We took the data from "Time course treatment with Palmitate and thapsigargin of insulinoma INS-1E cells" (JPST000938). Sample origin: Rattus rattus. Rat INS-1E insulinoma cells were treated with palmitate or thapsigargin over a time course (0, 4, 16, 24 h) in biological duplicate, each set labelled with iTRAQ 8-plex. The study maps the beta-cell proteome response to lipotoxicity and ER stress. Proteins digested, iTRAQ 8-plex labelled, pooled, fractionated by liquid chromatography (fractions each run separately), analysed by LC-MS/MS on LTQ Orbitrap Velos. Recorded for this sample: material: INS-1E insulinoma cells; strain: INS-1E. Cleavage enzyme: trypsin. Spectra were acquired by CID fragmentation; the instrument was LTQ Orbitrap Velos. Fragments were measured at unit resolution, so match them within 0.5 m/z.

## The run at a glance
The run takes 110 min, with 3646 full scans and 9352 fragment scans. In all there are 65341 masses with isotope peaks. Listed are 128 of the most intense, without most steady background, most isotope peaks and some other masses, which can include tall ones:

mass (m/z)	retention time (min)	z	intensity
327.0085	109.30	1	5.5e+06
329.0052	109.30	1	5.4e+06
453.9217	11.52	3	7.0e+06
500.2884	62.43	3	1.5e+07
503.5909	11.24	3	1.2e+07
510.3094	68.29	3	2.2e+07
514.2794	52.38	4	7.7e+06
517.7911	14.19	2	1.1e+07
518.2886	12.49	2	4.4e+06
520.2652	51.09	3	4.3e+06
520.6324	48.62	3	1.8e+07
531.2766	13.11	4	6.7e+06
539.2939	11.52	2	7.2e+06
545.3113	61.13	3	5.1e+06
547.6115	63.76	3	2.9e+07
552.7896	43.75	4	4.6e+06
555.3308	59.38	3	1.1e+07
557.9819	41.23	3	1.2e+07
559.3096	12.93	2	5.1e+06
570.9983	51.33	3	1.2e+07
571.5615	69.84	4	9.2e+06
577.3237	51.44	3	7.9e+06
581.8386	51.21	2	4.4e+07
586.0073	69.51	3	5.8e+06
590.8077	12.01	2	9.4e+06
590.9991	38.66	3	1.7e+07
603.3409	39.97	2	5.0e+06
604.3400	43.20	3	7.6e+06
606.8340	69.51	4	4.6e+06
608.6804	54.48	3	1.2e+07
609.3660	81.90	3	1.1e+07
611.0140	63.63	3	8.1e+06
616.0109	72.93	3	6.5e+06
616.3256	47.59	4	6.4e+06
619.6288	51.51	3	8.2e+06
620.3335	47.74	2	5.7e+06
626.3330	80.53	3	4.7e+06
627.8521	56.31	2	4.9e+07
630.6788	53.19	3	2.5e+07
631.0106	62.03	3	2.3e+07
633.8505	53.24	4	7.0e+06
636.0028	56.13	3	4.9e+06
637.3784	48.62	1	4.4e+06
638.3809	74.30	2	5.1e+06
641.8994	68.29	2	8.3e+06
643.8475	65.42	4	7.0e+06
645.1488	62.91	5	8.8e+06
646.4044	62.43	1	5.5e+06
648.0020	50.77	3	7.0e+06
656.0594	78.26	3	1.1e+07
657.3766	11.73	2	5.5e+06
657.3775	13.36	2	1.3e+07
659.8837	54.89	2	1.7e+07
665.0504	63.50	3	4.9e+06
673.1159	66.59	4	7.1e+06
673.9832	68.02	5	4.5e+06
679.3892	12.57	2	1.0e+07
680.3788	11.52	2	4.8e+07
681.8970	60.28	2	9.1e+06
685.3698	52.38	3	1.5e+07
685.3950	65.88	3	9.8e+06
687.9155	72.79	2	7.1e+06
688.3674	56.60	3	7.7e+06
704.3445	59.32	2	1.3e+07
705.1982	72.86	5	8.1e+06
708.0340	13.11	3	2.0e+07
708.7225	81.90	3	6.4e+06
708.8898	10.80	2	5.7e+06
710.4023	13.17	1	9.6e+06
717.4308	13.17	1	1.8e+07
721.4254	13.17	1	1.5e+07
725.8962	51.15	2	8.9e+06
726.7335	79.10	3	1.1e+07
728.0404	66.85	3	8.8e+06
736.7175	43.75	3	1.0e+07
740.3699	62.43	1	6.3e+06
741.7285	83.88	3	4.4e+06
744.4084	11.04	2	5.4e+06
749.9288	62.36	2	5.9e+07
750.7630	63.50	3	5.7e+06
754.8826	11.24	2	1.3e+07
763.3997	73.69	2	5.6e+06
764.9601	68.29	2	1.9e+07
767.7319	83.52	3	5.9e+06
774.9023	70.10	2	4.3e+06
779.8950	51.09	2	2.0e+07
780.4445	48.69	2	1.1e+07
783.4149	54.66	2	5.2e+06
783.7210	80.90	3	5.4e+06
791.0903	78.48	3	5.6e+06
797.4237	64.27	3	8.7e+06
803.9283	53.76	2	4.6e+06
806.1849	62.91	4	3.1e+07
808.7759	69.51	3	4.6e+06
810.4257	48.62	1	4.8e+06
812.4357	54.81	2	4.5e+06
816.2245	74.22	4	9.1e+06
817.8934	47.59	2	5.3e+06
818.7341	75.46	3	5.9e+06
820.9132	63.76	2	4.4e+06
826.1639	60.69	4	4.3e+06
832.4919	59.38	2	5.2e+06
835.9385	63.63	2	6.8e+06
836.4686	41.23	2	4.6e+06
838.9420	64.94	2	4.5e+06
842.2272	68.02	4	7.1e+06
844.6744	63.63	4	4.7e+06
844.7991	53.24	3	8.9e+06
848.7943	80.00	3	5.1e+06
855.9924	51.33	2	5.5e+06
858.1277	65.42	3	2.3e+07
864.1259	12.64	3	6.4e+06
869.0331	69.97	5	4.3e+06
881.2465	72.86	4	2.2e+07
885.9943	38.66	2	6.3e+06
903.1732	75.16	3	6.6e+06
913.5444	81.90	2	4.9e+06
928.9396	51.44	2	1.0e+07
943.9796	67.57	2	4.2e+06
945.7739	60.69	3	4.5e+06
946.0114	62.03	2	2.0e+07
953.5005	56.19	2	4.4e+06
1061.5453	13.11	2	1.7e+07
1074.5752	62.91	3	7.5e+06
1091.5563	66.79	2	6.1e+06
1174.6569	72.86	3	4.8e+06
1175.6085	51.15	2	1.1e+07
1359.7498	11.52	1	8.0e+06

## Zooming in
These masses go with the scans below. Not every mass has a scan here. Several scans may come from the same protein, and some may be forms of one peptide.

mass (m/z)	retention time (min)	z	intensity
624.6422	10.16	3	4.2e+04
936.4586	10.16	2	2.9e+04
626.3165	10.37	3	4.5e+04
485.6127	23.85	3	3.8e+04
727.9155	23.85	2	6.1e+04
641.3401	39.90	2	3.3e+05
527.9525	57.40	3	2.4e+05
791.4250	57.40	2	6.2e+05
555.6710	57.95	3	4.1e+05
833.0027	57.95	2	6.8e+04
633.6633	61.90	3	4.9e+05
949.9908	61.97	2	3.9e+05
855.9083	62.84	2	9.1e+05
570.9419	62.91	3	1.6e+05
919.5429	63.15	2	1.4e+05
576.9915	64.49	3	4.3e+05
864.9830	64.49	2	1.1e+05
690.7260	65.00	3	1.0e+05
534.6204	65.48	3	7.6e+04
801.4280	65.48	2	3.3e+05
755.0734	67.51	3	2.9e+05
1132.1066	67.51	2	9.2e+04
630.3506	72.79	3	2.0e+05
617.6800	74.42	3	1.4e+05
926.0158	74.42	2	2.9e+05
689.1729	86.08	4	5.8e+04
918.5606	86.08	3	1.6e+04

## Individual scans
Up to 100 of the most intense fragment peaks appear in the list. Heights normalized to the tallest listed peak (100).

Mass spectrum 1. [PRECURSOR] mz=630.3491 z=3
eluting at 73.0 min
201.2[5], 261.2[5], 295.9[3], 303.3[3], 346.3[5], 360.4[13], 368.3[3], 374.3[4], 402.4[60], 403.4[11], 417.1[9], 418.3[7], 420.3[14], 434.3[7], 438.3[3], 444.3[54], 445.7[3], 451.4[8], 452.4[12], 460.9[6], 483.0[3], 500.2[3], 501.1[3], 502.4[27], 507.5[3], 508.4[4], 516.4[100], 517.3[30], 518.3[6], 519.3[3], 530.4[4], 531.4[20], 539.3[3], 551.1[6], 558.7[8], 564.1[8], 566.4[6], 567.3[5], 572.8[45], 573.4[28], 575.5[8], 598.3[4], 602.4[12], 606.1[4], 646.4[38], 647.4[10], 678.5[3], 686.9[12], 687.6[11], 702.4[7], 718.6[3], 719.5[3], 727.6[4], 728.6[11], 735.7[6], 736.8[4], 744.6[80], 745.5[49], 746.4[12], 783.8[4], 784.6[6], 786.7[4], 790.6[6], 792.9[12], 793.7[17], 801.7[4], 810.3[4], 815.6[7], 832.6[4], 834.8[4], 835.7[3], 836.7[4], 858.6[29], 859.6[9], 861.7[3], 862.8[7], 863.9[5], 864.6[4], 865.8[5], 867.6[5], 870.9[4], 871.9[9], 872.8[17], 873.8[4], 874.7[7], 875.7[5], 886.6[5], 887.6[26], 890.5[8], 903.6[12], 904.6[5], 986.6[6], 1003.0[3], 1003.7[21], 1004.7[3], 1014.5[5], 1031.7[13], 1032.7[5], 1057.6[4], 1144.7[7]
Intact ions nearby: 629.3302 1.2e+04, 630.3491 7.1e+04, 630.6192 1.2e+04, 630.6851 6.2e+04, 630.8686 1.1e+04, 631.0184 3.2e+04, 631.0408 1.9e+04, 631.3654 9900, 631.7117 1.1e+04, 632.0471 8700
Interpretation: (itraq8)-EREIAQLVEDVQR (99%)
Fragment matches: y(2) = 303.3, b(3)++ = 360.4, y(3) = 402.4, y(3) iso1 = 403.4, b(4)++ = 417.1, b(1) = 434.3, b(5)++ = 452.4, b(6)++ = 516.4, b(7)-H2O++ = 564.1, b(7)++ = 572.8, y(5) = 646.4, y(5) iso1 = 647.4, b(9)++ = 686.9, b(3)-NH3 = 702.4, y(12)++ = 728.6, b(10)++ = 744.6, b(4)-NH3 = 815.6, b(4) = 832.6, y(7) = 858.6, y(7) iso1 = 859.6, b(5) = 903.6, b(5) iso1 = 904.6, y(8) = 986.6, b(6) = 1031.7, b(6) iso1 = 1032.7, y(9) = 1057.6, b(7) = 1144.7

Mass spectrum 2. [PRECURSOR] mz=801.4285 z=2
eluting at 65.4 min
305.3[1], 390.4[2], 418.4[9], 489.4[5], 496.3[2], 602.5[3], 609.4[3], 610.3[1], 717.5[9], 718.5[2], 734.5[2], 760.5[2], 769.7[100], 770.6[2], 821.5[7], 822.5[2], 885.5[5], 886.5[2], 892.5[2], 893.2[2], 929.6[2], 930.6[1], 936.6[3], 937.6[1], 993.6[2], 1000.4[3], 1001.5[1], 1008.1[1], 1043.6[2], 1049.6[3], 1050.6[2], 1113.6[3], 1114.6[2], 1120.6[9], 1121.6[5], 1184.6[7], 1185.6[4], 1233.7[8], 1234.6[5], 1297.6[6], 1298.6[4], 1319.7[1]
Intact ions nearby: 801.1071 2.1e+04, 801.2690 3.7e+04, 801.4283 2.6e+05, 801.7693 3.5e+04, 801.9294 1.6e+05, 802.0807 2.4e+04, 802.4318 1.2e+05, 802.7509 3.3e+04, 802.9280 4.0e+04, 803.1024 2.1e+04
Interpretation: (itraq8)-LALDM(ox)EISAYR (99%)
Fragment matches: a(1) = 390.4, b(1) = 418.4, b(2) = 489.4, y(4) = 496.3, b(3) = 602.5, y(5) = 609.4, y(5) iso1 = 610.3, b(4) = 717.5, b(4) iso1 = 718.5, y(7) = 885.5, y(7) iso1 = 886.5, b(6) = 993.6, y(8) = 1000.4, y(8) iso1 = 1001.5, y(9) = 1113.6, y(9) iso1 = 1114.6, y(10) = 1184.6, y(10) iso1 = 1185.6

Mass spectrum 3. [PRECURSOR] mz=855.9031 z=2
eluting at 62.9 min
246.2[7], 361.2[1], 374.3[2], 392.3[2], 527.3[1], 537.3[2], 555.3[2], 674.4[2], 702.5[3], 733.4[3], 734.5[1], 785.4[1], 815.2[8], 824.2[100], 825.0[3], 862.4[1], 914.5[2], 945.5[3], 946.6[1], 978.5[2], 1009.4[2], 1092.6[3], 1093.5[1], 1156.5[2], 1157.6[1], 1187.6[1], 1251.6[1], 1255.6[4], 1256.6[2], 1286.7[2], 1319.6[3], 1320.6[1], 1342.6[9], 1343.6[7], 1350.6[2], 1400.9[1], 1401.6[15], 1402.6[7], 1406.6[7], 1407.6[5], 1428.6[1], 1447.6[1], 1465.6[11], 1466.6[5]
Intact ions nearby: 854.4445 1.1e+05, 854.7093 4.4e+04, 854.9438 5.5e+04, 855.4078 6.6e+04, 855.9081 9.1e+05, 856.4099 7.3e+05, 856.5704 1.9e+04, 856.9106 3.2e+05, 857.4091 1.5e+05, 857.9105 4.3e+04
Interpretation: (itraq8)-SYFM(ox)EC(cam)LVDAR (90%)
Fragment matches: y(2) = 246.2, y(3) = 361.2, b(1) = 392.3, a(2) = 527.3, b(2)-H2O = 537.3, a(3) = 674.4, b(3) = 702.5, y(6) = 733.4, y(6) iso1 = 734.5, b(5) = 978.5, b(7) = 1251.6, y(10) = 1319.6, y(10) iso1 = 1320.6, b(9) = 1465.6, b(9) iso1 = 1466.6

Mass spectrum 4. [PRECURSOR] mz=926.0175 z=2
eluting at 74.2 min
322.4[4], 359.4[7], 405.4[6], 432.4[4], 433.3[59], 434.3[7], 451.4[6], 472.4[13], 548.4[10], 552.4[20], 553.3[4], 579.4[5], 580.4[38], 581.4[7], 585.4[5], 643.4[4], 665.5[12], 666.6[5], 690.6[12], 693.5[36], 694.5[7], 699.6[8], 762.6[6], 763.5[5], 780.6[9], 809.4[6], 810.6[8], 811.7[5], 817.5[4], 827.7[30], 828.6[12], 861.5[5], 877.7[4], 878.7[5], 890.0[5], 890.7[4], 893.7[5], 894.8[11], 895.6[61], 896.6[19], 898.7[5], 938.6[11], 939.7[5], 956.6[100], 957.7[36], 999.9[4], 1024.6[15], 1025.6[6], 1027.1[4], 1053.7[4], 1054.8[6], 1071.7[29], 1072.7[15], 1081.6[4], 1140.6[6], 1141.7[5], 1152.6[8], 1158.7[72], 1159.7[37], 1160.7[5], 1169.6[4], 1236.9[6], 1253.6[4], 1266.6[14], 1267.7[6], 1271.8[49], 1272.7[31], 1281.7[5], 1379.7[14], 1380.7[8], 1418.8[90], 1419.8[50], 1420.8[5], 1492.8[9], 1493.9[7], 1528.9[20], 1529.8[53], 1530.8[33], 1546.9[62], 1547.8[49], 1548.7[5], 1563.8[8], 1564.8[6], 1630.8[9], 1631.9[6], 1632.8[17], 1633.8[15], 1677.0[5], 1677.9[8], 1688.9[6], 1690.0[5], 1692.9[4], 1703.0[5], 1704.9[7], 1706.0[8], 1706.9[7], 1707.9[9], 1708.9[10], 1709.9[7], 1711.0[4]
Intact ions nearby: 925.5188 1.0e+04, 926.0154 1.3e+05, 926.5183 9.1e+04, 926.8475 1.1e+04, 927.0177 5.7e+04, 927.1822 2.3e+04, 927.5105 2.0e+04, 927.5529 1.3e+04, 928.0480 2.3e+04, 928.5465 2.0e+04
Interpretation: (itraq8)-QFLSDEQNILALR (99%)
Fragment matches: y(3) = 359.4, a(1) = 405.4, b(1) = 433.3, b(1) iso1 = 434.3, y(4) = 472.4, a(2) = 552.4, b(2) = 580.4, b(2) iso1 = 581.4, y(5) = 585.4, a(3) = 665.5, b(3) = 693.5, b(3) iso1 = 694.5, y(6) = 699.6, b(4)-H2O = 762.6, b(4) = 780.6, y(7)-NH3 = 810.6, y(7)-NH3 iso1 = 811.7, y(7) = 827.7, y(7) iso1 = 828.6, b(5) = 895.6, b(5) iso1 = 896.6, y(8)-H2O = 938.6, y(8)-H2O iso1 = 939.7, y(8) = 956.6, y(8) iso1 = 957.7, b(6) = 1024.6, b(6) iso1 = 1025.6, y(9)-H2O = 1053.7, y(9) = 1071.7, y(9) iso1 = 1072.7, y(10)-H2O = 1140.6, b(7) = 1152.6, y(10) = 1158.7, y(10) iso1 = 1159.7, b(8) = 1266.6, b(8) iso1 = 1267.7, y(11) = 1271.8, y(11) iso1 = 1272.7, b(9) = 1379.7, b(9) iso1 = 1380.7, y(12) = 1418.8, y(12) iso1 = 1419.8, b(10) = 1492.8, b(10) iso1 = 1493.9, b(11)-NH3 = 1546.9, b(11)-NH3 iso1 = 1547.8, b(11) = 1563.8, b(11) iso1 = 1564.8, b(12) = 1677.0

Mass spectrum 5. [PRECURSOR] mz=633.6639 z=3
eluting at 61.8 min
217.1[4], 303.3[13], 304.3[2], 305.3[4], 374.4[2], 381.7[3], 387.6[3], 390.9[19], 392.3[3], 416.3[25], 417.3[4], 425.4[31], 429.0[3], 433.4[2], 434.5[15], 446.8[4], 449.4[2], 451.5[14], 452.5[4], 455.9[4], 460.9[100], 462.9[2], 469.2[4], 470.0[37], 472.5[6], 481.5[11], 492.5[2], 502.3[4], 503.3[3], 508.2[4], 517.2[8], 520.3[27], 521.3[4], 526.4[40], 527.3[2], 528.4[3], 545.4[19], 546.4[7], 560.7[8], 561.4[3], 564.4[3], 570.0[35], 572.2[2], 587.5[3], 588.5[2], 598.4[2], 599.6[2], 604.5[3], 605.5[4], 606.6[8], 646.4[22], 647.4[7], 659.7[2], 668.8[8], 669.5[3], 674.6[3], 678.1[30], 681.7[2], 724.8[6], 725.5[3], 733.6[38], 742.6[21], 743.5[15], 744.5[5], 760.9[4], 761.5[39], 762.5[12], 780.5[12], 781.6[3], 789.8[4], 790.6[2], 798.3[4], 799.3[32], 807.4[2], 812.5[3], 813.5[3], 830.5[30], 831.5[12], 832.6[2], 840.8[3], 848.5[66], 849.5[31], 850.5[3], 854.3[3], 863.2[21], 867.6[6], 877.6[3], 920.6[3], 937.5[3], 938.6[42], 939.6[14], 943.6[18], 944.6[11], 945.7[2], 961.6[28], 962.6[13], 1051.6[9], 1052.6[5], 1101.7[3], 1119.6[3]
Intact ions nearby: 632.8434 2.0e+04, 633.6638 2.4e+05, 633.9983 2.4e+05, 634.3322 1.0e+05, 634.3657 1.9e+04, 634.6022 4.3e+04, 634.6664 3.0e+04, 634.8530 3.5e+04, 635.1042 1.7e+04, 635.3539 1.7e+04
Interpretation: (itraq8)-SGAIM(ox)SALSDTEIQR (99%)
Fragment matches: y(2) = 303.3, b(5)++ = 390.9, b(1) = 392.3, y(3) = 416.3, y(3) iso1 = 417.3, b(6)++ = 434.5, b(2) = 449.4, b(7)-H2O++ = 460.9, b(7)++ = 470.0, y(8)++ = 481.5, b(3)-H2O = 502.3, b(3) = 520.3, b(3) iso1 = 521.3, b(8)++ = 526.4, y(4) = 545.4, y(4) iso1 = 546.4, b(9)++ = 570.0, y(5) = 646.4, y(5) iso1 = 647.4, b(11)++ = 678.1, b(12)-H2O++ = 733.6, b(12)++ = 742.6, y(6) = 761.5, b(5) = 780.5, b(5) iso1 = 781.6, b(13)++ = 799.3, y(7)-H2O = 830.5, y(7)-H2O iso1 = 831.5, y(7) = 848.5, y(7) iso1 = 849.5, b(14)++ = 863.2, b(6) = 867.6, b(7)-H2O = 920.6, b(7) = 938.6, b(7) iso1 = 939.6, y(8)-H2O = 943.6, y(8)-H2O iso1 = 944.6, y(8) = 961.6, y(8) iso1 = 962.6, b(8) = 1051.6, b(8) iso1 = 1052.6, y(10) = 1119.6

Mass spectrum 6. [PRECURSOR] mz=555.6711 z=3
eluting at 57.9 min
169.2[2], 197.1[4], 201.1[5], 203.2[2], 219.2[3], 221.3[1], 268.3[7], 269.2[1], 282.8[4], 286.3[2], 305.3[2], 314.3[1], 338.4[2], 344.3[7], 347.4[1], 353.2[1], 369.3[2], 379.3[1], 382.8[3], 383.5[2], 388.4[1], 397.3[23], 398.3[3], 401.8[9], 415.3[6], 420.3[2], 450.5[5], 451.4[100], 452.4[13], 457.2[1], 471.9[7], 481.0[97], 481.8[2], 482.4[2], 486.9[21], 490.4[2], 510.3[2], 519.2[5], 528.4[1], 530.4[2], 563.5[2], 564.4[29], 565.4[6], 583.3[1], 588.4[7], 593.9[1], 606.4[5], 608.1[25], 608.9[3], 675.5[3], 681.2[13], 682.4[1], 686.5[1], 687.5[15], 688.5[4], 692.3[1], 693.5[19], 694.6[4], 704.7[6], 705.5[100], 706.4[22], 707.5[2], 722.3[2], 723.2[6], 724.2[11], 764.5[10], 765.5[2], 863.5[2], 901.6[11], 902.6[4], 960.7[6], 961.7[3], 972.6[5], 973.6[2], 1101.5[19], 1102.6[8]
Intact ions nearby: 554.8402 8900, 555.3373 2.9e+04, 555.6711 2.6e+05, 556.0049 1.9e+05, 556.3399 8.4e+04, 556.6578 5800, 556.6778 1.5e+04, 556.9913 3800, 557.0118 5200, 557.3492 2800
Interpretation: (itraq8)-DVSVPVAEIK(itraq8) (99%)
Fragment matches: y(2)++ = 282.8, y(4)++ = 382.8, b(5)++ = 401.8, y(1) = 451.4, y(1) iso1 = 452.4, y(6)-H2O++ = 471.9, y(6)++ = 481.0, b(7)++ = 486.9, y(2) = 564.4, y(2) iso1 = 565.4, b(3)-H2O = 588.4, b(3) = 606.4, b(9)++ = 608.1, y(3)-H2O = 675.5, b(4)-H2O = 687.5, b(4)-H2O iso1 = 688.5, y(3) = 693.5, y(3) iso1 = 694.6, b(4) = 705.5, b(4) iso1 = 706.4, y(4) = 764.5, y(4) iso1 = 765.5, b(6) = 901.6, b(6) iso1 = 902.6, y(6) = 960.7, y(6) iso1 = 961.7, b(7) = 972.6, b(7) iso1 = 973.6, b(8) = 1101.5, b(8) iso1 = 1102.6

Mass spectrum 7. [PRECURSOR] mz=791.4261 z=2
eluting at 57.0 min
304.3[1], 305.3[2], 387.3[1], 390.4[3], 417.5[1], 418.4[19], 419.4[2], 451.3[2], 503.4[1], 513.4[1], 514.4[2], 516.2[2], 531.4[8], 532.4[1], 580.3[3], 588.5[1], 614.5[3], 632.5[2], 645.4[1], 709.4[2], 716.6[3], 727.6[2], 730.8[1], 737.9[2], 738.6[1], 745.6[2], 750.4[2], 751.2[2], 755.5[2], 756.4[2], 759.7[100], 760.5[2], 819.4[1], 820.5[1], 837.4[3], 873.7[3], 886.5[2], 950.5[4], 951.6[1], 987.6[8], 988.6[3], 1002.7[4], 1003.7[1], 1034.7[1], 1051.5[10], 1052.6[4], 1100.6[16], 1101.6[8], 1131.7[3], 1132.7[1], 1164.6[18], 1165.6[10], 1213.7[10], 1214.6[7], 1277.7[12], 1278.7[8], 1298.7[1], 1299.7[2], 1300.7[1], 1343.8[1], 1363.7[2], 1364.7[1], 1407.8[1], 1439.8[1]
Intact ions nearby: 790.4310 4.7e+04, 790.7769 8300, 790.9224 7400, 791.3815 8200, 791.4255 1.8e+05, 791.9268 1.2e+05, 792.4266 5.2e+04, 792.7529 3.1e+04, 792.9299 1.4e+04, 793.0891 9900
Interpretation: (itraq8)-IITLQEEM(ox)ER (99%)
Fragment matches: a(1) = 390.4, b(1) = 418.4, y(3) = 451.3, b(2)-NH3 = 514.4, b(2) = 531.4, b(2) iso1 = 532.4, y(4) = 580.3, b(3)-H2O = 614.5, b(3) = 632.5, b(4) = 745.6, y(6) = 837.4, b(5) = 873.7, y(7) = 950.5, y(7) iso1 = 951.6, b(6) = 1002.7, b(6) iso1 = 1003.7, y(8) = 1051.5, y(8) iso1 = 1052.6, b(7) = 1131.7, b(7) iso1 = 1132.7, y(9) = 1164.6, y(9) iso1 = 1165.6, b(9) = 1407.8

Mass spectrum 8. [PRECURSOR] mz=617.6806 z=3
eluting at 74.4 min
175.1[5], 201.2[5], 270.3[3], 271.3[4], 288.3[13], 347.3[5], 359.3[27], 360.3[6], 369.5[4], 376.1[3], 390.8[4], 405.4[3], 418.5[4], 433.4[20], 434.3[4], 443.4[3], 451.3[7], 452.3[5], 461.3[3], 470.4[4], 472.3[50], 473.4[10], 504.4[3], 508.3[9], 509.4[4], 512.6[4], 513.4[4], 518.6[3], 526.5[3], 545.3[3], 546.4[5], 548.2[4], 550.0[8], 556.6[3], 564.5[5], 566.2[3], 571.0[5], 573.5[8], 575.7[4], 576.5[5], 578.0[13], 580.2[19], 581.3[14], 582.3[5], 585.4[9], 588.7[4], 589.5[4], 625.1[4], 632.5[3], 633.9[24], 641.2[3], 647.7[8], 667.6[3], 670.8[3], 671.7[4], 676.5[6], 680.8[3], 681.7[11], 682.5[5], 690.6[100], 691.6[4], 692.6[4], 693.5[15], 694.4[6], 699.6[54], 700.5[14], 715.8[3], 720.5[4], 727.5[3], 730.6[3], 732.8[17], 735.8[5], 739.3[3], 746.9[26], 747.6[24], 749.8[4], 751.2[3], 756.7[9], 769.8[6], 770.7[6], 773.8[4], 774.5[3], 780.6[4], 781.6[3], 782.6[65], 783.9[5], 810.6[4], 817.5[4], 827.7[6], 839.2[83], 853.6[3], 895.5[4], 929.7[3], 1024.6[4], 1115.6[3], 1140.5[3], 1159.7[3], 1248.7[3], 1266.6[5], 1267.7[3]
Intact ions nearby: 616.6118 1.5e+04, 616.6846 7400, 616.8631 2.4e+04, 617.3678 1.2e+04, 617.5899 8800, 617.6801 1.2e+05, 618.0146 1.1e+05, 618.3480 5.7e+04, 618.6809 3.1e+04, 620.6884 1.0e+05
The same neutral mass as scan 4, in a different charge state and at about the same time. Shared peaks include scan 4's b(5), b(6), b(8), y(3), y(4), y(5), y(6) and y(7).
Interpretation: (itraq8)-QFLSDEQNILALR (99%)
Fragment matches: y(1) = 175.1, y(2) = 288.3, y(3) = 359.3, y(3) iso1 = 360.3, b(1) = 433.4, b(1) iso1 = 434.3, y(4) = 472.3, y(4) iso1 = 473.4, y(10)++ or b(2) = 580.2, y(5) = 585.4, b(8)++ = 633.9, b(9)-H2O++ = 681.7, b(9)++ = 690.6, b(3) = 693.5, b(3) iso1 = 694.4, y(6) = 699.6, y(6) iso1 = 700.5, b(10)++ = 746.9, b(4) = 780.6, b(11)++ = 782.6, y(7) = 827.7, b(12)++ = 839.2, b(5) = 895.5, b(6) = 1024.6, b(8) = 1266.6, b(8) iso1 = 1267.7

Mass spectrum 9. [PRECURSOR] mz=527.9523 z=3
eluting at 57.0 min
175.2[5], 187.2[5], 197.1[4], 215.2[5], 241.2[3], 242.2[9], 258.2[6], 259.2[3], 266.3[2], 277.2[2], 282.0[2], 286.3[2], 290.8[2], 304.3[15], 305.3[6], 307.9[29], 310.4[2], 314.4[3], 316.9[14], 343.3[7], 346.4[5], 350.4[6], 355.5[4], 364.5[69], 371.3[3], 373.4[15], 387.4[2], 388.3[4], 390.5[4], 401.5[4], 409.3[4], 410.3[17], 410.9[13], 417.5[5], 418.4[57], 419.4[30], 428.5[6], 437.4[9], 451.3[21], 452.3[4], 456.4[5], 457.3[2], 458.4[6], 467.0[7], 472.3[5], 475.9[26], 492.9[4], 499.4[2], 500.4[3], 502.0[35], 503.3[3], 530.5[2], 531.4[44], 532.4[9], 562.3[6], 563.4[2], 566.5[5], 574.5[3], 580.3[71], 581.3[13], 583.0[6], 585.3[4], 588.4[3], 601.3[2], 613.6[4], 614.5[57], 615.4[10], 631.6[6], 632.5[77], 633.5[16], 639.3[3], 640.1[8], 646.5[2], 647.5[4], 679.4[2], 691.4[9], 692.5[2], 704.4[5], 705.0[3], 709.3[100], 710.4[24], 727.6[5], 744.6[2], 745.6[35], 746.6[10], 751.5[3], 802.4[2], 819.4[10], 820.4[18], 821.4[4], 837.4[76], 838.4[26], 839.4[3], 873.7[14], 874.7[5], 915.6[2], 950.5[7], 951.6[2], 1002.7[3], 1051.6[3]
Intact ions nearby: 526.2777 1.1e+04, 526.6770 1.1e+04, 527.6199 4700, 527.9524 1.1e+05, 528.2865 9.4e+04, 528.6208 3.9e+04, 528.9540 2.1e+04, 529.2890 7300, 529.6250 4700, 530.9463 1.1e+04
The same neutral mass as scan 7, in a different charge state and at about the same time. Recurring here: scan 7's b(4), b(5), b(6), y(3), y(4), y(6), y(7) and y(8).
Interpretation: (itraq8)-IITLQEEM(ox)ER (99%)
Fragment matches: y(1) = 175.2, y(2) = 304.3, b(3)++ = 316.9, b(4)++ = 373.4, a(1) = 390.5, y(6)-H2O++ = 410.3, b(1) = 418.4, b(5)++ = 437.4, y(3) = 451.3, y(3) iso1 = 452.3, y(7)++ = 475.9, b(6)++ = 502.0, b(2) = 531.4, b(2) iso1 = 532.4, y(4)-H2O = 562.3, y(4)-H2O iso1 = 563.4, y(4) = 580.3, y(4) iso1 = 581.3, b(3)-H2O = 614.5, b(3)-H2O iso1 = 615.4, b(3) = 632.5, b(3) iso1 = 633.5, y(5)-H2O = 691.4, y(5)-H2O iso1 = 692.5, y(5) = 709.3, y(5) iso1 = 710.4, b(4)-H2O = 727.6, b(4) = 745.6, b(4) iso1 = 746.6, y(6)-H2O = 819.4, y(6)-NH3 = 820.4, y(6)-NH3 iso1 = 821.4, y(6) = 837.4, y(6) iso1 = 838.4, b(5) = 873.7, b(5) iso1 = 874.7, y(7) = 950.5, y(7) iso1 = 951.6, b(6) = 1002.7, y(8) = 1051.6

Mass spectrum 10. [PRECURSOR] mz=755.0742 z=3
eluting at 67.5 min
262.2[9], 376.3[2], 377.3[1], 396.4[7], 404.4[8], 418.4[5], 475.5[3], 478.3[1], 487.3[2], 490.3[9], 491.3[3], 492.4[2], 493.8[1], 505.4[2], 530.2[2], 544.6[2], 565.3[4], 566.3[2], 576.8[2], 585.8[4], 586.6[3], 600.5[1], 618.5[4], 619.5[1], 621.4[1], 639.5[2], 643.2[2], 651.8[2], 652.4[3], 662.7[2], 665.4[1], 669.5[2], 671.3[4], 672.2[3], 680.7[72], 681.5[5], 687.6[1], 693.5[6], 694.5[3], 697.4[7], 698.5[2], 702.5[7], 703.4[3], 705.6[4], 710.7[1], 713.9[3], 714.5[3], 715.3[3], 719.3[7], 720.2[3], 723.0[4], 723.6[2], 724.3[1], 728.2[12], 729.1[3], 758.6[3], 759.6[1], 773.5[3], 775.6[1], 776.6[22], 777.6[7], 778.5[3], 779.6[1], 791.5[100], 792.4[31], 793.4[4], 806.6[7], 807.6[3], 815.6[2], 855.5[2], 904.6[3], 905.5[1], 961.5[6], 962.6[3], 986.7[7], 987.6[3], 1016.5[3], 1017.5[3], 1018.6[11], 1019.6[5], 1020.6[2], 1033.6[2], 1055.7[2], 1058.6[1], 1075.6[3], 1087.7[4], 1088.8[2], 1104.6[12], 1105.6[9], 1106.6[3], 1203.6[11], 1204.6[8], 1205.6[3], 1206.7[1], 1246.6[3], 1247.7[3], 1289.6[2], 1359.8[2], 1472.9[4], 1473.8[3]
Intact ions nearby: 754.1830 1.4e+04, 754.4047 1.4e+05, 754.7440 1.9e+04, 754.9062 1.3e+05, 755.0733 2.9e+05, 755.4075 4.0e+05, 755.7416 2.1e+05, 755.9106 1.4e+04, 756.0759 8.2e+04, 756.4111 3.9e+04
Interpretation: (itraq8)-LSLSAPLTTNGLPESTDSR (99%)
Fragment matches: y(2) = 262.2, y(7)++ = 396.4, b(1) = 418.4, y(5) = 565.3, y(5) iso1 = 566.3, b(3) = 618.5, b(3) iso1 = 619.5, b(11)++ = 680.7, b(4) = 705.6, b(12)-H2O++ = 728.2, b(5)-H2O = 758.6, b(5)-H2O iso1 = 759.6, y(7)-H2O = 773.5, b(5) = 776.6, b(5) iso1 = 777.6, y(7) = 791.5, y(7) iso1 = 792.4, y(8) = 904.6, y(8) iso1 = 905.5, y(9) = 961.5, y(9) iso1 = 962.6, b(7) = 986.7, b(7) iso1 = 987.6, y(10) = 1075.6, b(8) = 1087.7, b(8) iso1 = 1088.8, b(11) = 1359.8, b(12) = 1472.9, b(12) iso1 = 1473.8

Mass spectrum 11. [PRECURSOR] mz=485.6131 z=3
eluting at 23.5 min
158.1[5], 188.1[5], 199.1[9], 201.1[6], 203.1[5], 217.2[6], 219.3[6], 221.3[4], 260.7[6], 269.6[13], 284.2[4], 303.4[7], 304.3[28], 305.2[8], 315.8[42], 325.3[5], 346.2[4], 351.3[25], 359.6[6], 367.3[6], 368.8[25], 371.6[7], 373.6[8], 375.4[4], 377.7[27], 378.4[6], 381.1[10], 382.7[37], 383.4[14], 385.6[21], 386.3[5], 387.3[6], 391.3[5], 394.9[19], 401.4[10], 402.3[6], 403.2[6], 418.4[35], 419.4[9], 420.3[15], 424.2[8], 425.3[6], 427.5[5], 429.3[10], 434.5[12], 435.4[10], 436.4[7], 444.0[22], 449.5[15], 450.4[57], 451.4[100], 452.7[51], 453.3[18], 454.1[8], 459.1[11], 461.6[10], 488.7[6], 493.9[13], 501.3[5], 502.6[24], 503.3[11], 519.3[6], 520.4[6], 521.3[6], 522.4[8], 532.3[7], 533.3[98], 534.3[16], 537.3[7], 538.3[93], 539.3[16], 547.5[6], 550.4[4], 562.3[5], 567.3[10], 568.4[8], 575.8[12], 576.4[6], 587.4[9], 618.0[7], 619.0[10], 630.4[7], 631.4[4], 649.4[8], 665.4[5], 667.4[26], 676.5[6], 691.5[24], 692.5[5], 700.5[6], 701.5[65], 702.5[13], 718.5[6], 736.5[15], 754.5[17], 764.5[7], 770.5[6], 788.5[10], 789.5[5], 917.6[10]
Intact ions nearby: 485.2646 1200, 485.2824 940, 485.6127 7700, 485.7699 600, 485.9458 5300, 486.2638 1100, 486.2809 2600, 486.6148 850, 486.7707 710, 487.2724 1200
Interpretation: (itraq8)-IDPASESK(itraq8) (99%)
Fragment matches: b(3)++ = 315.8, b(4)++ = 351.3, y(4)++ = 377.7, b(5)++ = 394.9, b(1) = 418.4, b(1) iso1 = 419.4, b(6)-H2O++ = 450.4, y(1) = 451.4, b(7)-H2O++ = 493.9, y(7)++ = 519.3, y(2)-H2O = 520.4, b(2) = 533.3, b(2) iso1 = 534.3, y(2) = 538.3, y(2) iso1 = 539.3, b(3) = 630.4, y(3) = 667.4, b(4) = 701.5, b(4) iso1 = 702.5, y(4)-H2O = 736.5, y(4) = 754.5, b(5)-H2O = 770.5, b(5) = 788.5, b(5) iso1 = 789.5, b(6) = 917.6

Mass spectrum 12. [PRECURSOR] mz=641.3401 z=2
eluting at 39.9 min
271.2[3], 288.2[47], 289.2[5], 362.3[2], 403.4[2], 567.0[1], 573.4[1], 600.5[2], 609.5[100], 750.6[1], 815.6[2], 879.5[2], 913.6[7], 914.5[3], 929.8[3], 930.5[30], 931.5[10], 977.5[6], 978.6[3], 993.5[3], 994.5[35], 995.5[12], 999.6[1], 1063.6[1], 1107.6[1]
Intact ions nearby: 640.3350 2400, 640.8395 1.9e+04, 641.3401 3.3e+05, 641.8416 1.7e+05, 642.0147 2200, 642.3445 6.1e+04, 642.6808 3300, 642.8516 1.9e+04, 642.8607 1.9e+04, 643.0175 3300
Interpretation: (itraq8)-GM(ox)QLEDLR (99%)
Fragment matches: y(2)-NH3 = 271.2, y(2) = 288.2, b(1) = 362.3, y(3) = 403.4, a(3) = 609.5, b(4) = 750.6, b(5) = 879.5, b(6)-NH3 = 977.5, b(6)-NH3 iso1 = 978.6, b(6) = 994.5, b(6) iso1 = 995.5, b(7) = 1107.6

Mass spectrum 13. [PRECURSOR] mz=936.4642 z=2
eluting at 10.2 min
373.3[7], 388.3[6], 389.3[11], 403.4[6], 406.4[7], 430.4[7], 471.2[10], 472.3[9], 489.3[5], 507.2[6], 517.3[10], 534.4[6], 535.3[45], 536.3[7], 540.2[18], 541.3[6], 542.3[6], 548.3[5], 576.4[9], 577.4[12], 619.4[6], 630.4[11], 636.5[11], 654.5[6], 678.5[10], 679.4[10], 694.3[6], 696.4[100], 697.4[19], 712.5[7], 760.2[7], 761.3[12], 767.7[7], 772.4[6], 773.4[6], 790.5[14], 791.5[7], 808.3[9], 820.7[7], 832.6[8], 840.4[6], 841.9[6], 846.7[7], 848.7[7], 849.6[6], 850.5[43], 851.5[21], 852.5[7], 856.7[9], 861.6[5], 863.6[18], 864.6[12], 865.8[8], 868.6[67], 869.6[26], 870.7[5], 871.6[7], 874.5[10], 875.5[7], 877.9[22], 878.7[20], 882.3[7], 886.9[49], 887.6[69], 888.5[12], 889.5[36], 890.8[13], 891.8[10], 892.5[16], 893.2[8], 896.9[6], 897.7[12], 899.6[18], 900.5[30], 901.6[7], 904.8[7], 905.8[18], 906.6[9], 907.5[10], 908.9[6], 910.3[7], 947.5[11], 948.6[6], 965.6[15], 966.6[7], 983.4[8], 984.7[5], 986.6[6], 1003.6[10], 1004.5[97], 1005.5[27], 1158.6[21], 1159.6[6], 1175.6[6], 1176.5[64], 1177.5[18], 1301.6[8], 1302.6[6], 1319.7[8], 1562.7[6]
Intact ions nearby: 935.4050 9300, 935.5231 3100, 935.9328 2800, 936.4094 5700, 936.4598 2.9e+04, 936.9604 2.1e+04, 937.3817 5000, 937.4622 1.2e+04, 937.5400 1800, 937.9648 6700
Interpretation: (itraq8)-TEPQEN(deam)GDHREVR (99%)
Fragment matches: y(3) = 403.4, b(2)-H2O = 517.3, b(2) = 535.3, b(2) iso1 = 536.3, y(5)-H2O = 678.5, y(5)-NH3 = 679.4, y(5) = 696.4, y(5) iso1 = 697.4, a(5) = 861.6, y(7) = 868.6, y(7) iso1 = 869.6, b(5) = 889.5, y(8)-H2O = 965.6, y(8)-H2O iso1 = 966.6, y(8) = 983.4, b(6)-H2O = 986.6, b(6) = 1004.5, b(6) iso1 = 1005.5, b(8)-H2O = 1158.6, b(8) = 1176.5, b(8) iso1 = 1177.5, y(11)-H2O = 1319.7

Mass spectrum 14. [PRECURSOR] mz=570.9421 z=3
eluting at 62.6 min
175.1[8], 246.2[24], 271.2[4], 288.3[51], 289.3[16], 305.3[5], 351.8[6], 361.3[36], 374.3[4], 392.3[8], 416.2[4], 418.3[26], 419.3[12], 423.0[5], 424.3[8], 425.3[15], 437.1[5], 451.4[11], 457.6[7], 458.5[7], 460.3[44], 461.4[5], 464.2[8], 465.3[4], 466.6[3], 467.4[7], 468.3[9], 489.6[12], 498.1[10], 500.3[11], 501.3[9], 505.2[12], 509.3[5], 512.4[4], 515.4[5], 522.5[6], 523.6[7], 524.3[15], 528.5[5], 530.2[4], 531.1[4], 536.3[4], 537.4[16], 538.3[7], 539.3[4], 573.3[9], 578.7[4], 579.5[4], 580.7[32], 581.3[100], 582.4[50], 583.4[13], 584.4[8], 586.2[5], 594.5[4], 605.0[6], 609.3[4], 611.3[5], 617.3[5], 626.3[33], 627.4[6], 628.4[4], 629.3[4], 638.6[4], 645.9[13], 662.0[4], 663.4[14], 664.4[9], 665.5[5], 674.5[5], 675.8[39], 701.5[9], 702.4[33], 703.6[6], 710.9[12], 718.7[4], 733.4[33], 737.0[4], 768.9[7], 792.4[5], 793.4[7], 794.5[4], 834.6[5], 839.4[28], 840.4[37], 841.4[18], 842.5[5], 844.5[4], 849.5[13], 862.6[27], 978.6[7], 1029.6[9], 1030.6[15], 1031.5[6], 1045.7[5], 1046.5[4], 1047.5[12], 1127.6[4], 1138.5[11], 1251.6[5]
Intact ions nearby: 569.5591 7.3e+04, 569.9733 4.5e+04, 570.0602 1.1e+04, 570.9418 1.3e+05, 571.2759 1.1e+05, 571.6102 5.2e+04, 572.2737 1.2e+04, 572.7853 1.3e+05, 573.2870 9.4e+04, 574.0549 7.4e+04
Same neutral mass as scan 3, in a different charge state and at about the same time. Shared peaks include that scan's b(1), b(3), b(5), b(7), y(2) and y(3).
Interpretation: (itraq8)-SYFM(ox)EC(cam)LVDAR (99%)
Fragment matches: y(1) = 175.1, y(2) = 246.2, y(3) = 361.3, b(1) = 392.3, b(4)++ = 425.3, y(4) = 460.3, y(4) iso1 = 461.4, y(8)++ = 505.2, b(2)-H2O = 537.4, b(2)-H2O iso1 = 538.3, y(5) = 573.3, b(7)++ = 626.3, a(3) = 674.5, b(8)++ = 675.8, b(3) = 702.4, b(3) iso1 = 703.6, y(6) or b(9)++ = 733.4, b(10)++ = 768.9, y(7)-H2O = 844.5, b(4) = 849.5, y(7) = 862.6, b(5) = 978.6, b(6) = 1138.5, b(7) = 1251.6

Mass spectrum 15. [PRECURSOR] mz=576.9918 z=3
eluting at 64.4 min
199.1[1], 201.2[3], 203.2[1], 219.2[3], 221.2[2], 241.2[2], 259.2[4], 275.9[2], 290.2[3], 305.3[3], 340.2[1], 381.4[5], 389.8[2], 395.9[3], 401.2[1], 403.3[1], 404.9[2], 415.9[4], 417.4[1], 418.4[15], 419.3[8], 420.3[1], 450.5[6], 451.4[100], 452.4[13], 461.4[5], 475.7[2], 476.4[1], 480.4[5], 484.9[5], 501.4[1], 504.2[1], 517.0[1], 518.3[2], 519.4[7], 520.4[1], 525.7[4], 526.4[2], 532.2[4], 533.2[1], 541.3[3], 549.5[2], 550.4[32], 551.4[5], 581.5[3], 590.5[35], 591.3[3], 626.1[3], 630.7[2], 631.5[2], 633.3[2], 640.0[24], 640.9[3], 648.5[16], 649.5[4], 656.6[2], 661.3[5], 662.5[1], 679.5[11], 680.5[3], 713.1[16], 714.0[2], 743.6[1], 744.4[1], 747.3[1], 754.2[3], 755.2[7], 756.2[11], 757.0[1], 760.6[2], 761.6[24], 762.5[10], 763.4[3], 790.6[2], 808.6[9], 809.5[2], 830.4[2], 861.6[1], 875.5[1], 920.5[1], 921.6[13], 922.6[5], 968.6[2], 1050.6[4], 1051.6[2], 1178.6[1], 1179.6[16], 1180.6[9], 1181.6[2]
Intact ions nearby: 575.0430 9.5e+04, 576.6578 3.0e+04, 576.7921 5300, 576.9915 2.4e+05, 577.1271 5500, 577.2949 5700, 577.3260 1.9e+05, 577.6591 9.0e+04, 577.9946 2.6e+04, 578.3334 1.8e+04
Interpretation: (itraq8)-LTELC(cam)EEVK(itraq8) (99%)
Fragment matches: y(2)++ = 275.9, b(4)++ = 381.4, y(4)++ = 404.9, b(1) = 418.4, y(1) = 451.4, y(1) iso1 = 452.4, b(5)++ = 461.4, y(5)++ = 484.9, b(2) = 519.4, b(2) iso1 = 520.4, y(6)++ = 541.3, y(2) = 550.4, y(2) iso1 = 551.4, b(7)-H2O++ = 581.5, b(7)++ = 590.5, b(8)++ = 640.0, b(3) = 648.5, b(3) iso1 = 649.5, y(3) = 679.5, y(3) iso1 = 680.5, b(4) = 761.6, b(4) iso1 = 762.5, y(4) = 808.6, y(4) iso1 = 809.5, b(5) = 921.6, b(5) iso1 = 922.6, b(6) = 1050.6, b(6) iso1 = 1051.6, b(7) = 1179.6, b(7) iso1 = 1180.6

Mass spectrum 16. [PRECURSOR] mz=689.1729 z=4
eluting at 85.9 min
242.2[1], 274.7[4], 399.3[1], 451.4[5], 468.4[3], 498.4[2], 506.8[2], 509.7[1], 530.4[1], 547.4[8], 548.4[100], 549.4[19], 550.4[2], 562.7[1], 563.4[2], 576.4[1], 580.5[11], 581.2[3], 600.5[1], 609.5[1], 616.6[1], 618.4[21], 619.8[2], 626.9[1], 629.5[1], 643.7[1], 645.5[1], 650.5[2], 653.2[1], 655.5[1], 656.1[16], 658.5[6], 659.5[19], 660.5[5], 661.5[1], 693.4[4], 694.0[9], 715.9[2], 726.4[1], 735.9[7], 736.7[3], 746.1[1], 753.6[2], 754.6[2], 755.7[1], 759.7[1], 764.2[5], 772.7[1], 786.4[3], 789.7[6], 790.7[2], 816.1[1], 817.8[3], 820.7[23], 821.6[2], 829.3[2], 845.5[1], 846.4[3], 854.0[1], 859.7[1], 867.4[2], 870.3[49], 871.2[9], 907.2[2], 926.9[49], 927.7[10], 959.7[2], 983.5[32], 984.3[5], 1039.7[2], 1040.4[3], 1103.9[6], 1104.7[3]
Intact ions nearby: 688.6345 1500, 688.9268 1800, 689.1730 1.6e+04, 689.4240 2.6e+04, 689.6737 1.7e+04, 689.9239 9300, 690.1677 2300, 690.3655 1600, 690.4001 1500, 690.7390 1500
Interpretation: (itraq8)-DIPLLDRDNIGLVLLLQPK(itraq8) (99%)
Fragment matches: y(1) = 451.4, y(2) = 548.4, y(2) iso1 = 549.4, y(3)-H2O = 658.5, y(3)-NH3 = 659.5, y(3)-NH3 iso1 = 660.5, b(11)++ = 764.2, y(4) = 789.7, y(4) iso1 = 790.7, b(12)++ = 820.7, b(13)++ = 870.3, b(14)++ = 926.9, b(15)++ = 983.5, b(17)++ = 1103.9

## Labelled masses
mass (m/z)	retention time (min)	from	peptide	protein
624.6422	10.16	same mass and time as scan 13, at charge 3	(itraq8)-TEPQEN(deam)GDHREVR	Fn3krp
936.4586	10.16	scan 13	(itraq8)-TEPQEN(deam)GDHREVR	Fn3krp
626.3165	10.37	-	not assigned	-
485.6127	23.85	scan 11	(itraq8)-IDPASESK(itraq8)	Fn3krp
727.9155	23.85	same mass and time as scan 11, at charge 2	(itraq8)-IDPASESK(itraq8)	Fn3krp
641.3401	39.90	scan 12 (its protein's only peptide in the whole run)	(itraq8)-GM(ox)QLEDLR	Ikbkg (rests on one peptide)
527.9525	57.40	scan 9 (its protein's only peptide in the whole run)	(itraq8)-IITLQEEM(ox)ER	Rufy3 (rests on one peptide)
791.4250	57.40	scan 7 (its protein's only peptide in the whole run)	(itraq8)-IITLQEEM(ox)ER	Rufy3 (rests on one peptide)
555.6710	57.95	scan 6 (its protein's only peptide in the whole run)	(itraq8)-DVSVPVAEIK(itraq8)	Pacs1 (rests on one peptide)
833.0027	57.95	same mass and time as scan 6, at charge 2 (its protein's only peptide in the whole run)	(itraq8)-DVSVPVAEIK(itraq8)	Pacs1 (rests on one peptide)
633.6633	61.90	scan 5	(itraq8)-SGAIM(ox)SALSDTEIQR	Ppfia1
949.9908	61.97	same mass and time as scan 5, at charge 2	(itraq8)-SGAIM(ox)SALSDTEIQR	Ppfia1
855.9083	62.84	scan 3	(itraq8)-SYFM(ox)EC(cam)LVDAR	Ppfia1
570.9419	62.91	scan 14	(itraq8)-SYFM(ox)EC(cam)LVDAR	Ppfia1
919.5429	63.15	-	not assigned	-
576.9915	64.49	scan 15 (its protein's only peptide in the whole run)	(itraq8)-LTELC(cam)EEVK(itraq8)	Fam135a (rests on one peptide)
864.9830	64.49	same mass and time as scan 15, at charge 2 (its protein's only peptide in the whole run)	(itraq8)-LTELC(cam)EEVK(itraq8)	Fam135a (rests on one peptide)
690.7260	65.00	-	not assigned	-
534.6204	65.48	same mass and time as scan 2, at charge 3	(itraq8)-LALDM(ox)EISAYR	Lmnb1
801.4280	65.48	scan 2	(itraq8)-LALDM(ox)EISAYR	Lmnb1
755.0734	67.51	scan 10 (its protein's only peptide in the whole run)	(itraq8)-LSLSAPLTTNGLPESTDSR	Ppp4r2 (rests on one peptide)
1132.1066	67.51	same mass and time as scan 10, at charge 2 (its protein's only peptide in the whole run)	(itraq8)-LSLSAPLTTNGLPESTDSR	Ppp4r2 (rests on one peptide)
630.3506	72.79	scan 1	(itraq8)-EREIAQLVEDVQR	Cux1
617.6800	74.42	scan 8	(itraq8)-QFLSDEQNILALR	Cux1
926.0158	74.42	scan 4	(itraq8)-QFLSDEQNILALR	Cux1
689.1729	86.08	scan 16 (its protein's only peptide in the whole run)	(itraq8)-DIPLLDRDNIGLVLLLQPK(itraq8)	Angel2 (rests on one peptide)
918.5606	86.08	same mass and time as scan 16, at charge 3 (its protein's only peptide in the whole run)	(itraq8)-DIPLLDRDNIGLVLLLQPK(itraq8)	Angel2 (rests on one peptide)

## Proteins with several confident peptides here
- Scans 1, 4 and 8: 2 peptides of Homeobox protein cut-like 1 (Cux1, P53565, Rattus norvegicus). These scans cover residues 305-317 and 621-633 of its 1504 residues.
- Scans 3, 5 and 14: 2 peptides of PTPRF interacting protein alpha 1 (Ppfia1, A0A0G2K3L9, Rattus norvegicus). These scans cover residues 941-955 and 1046-1056 of its 1266 residues.
- Scans 11 and 13: 2 peptides of protein-ribulosamine 3-kinase (Fn3krp, F7F739, Rattus norvegicus). These scans cover residues 325-332 and 503-515 of its 835 residues.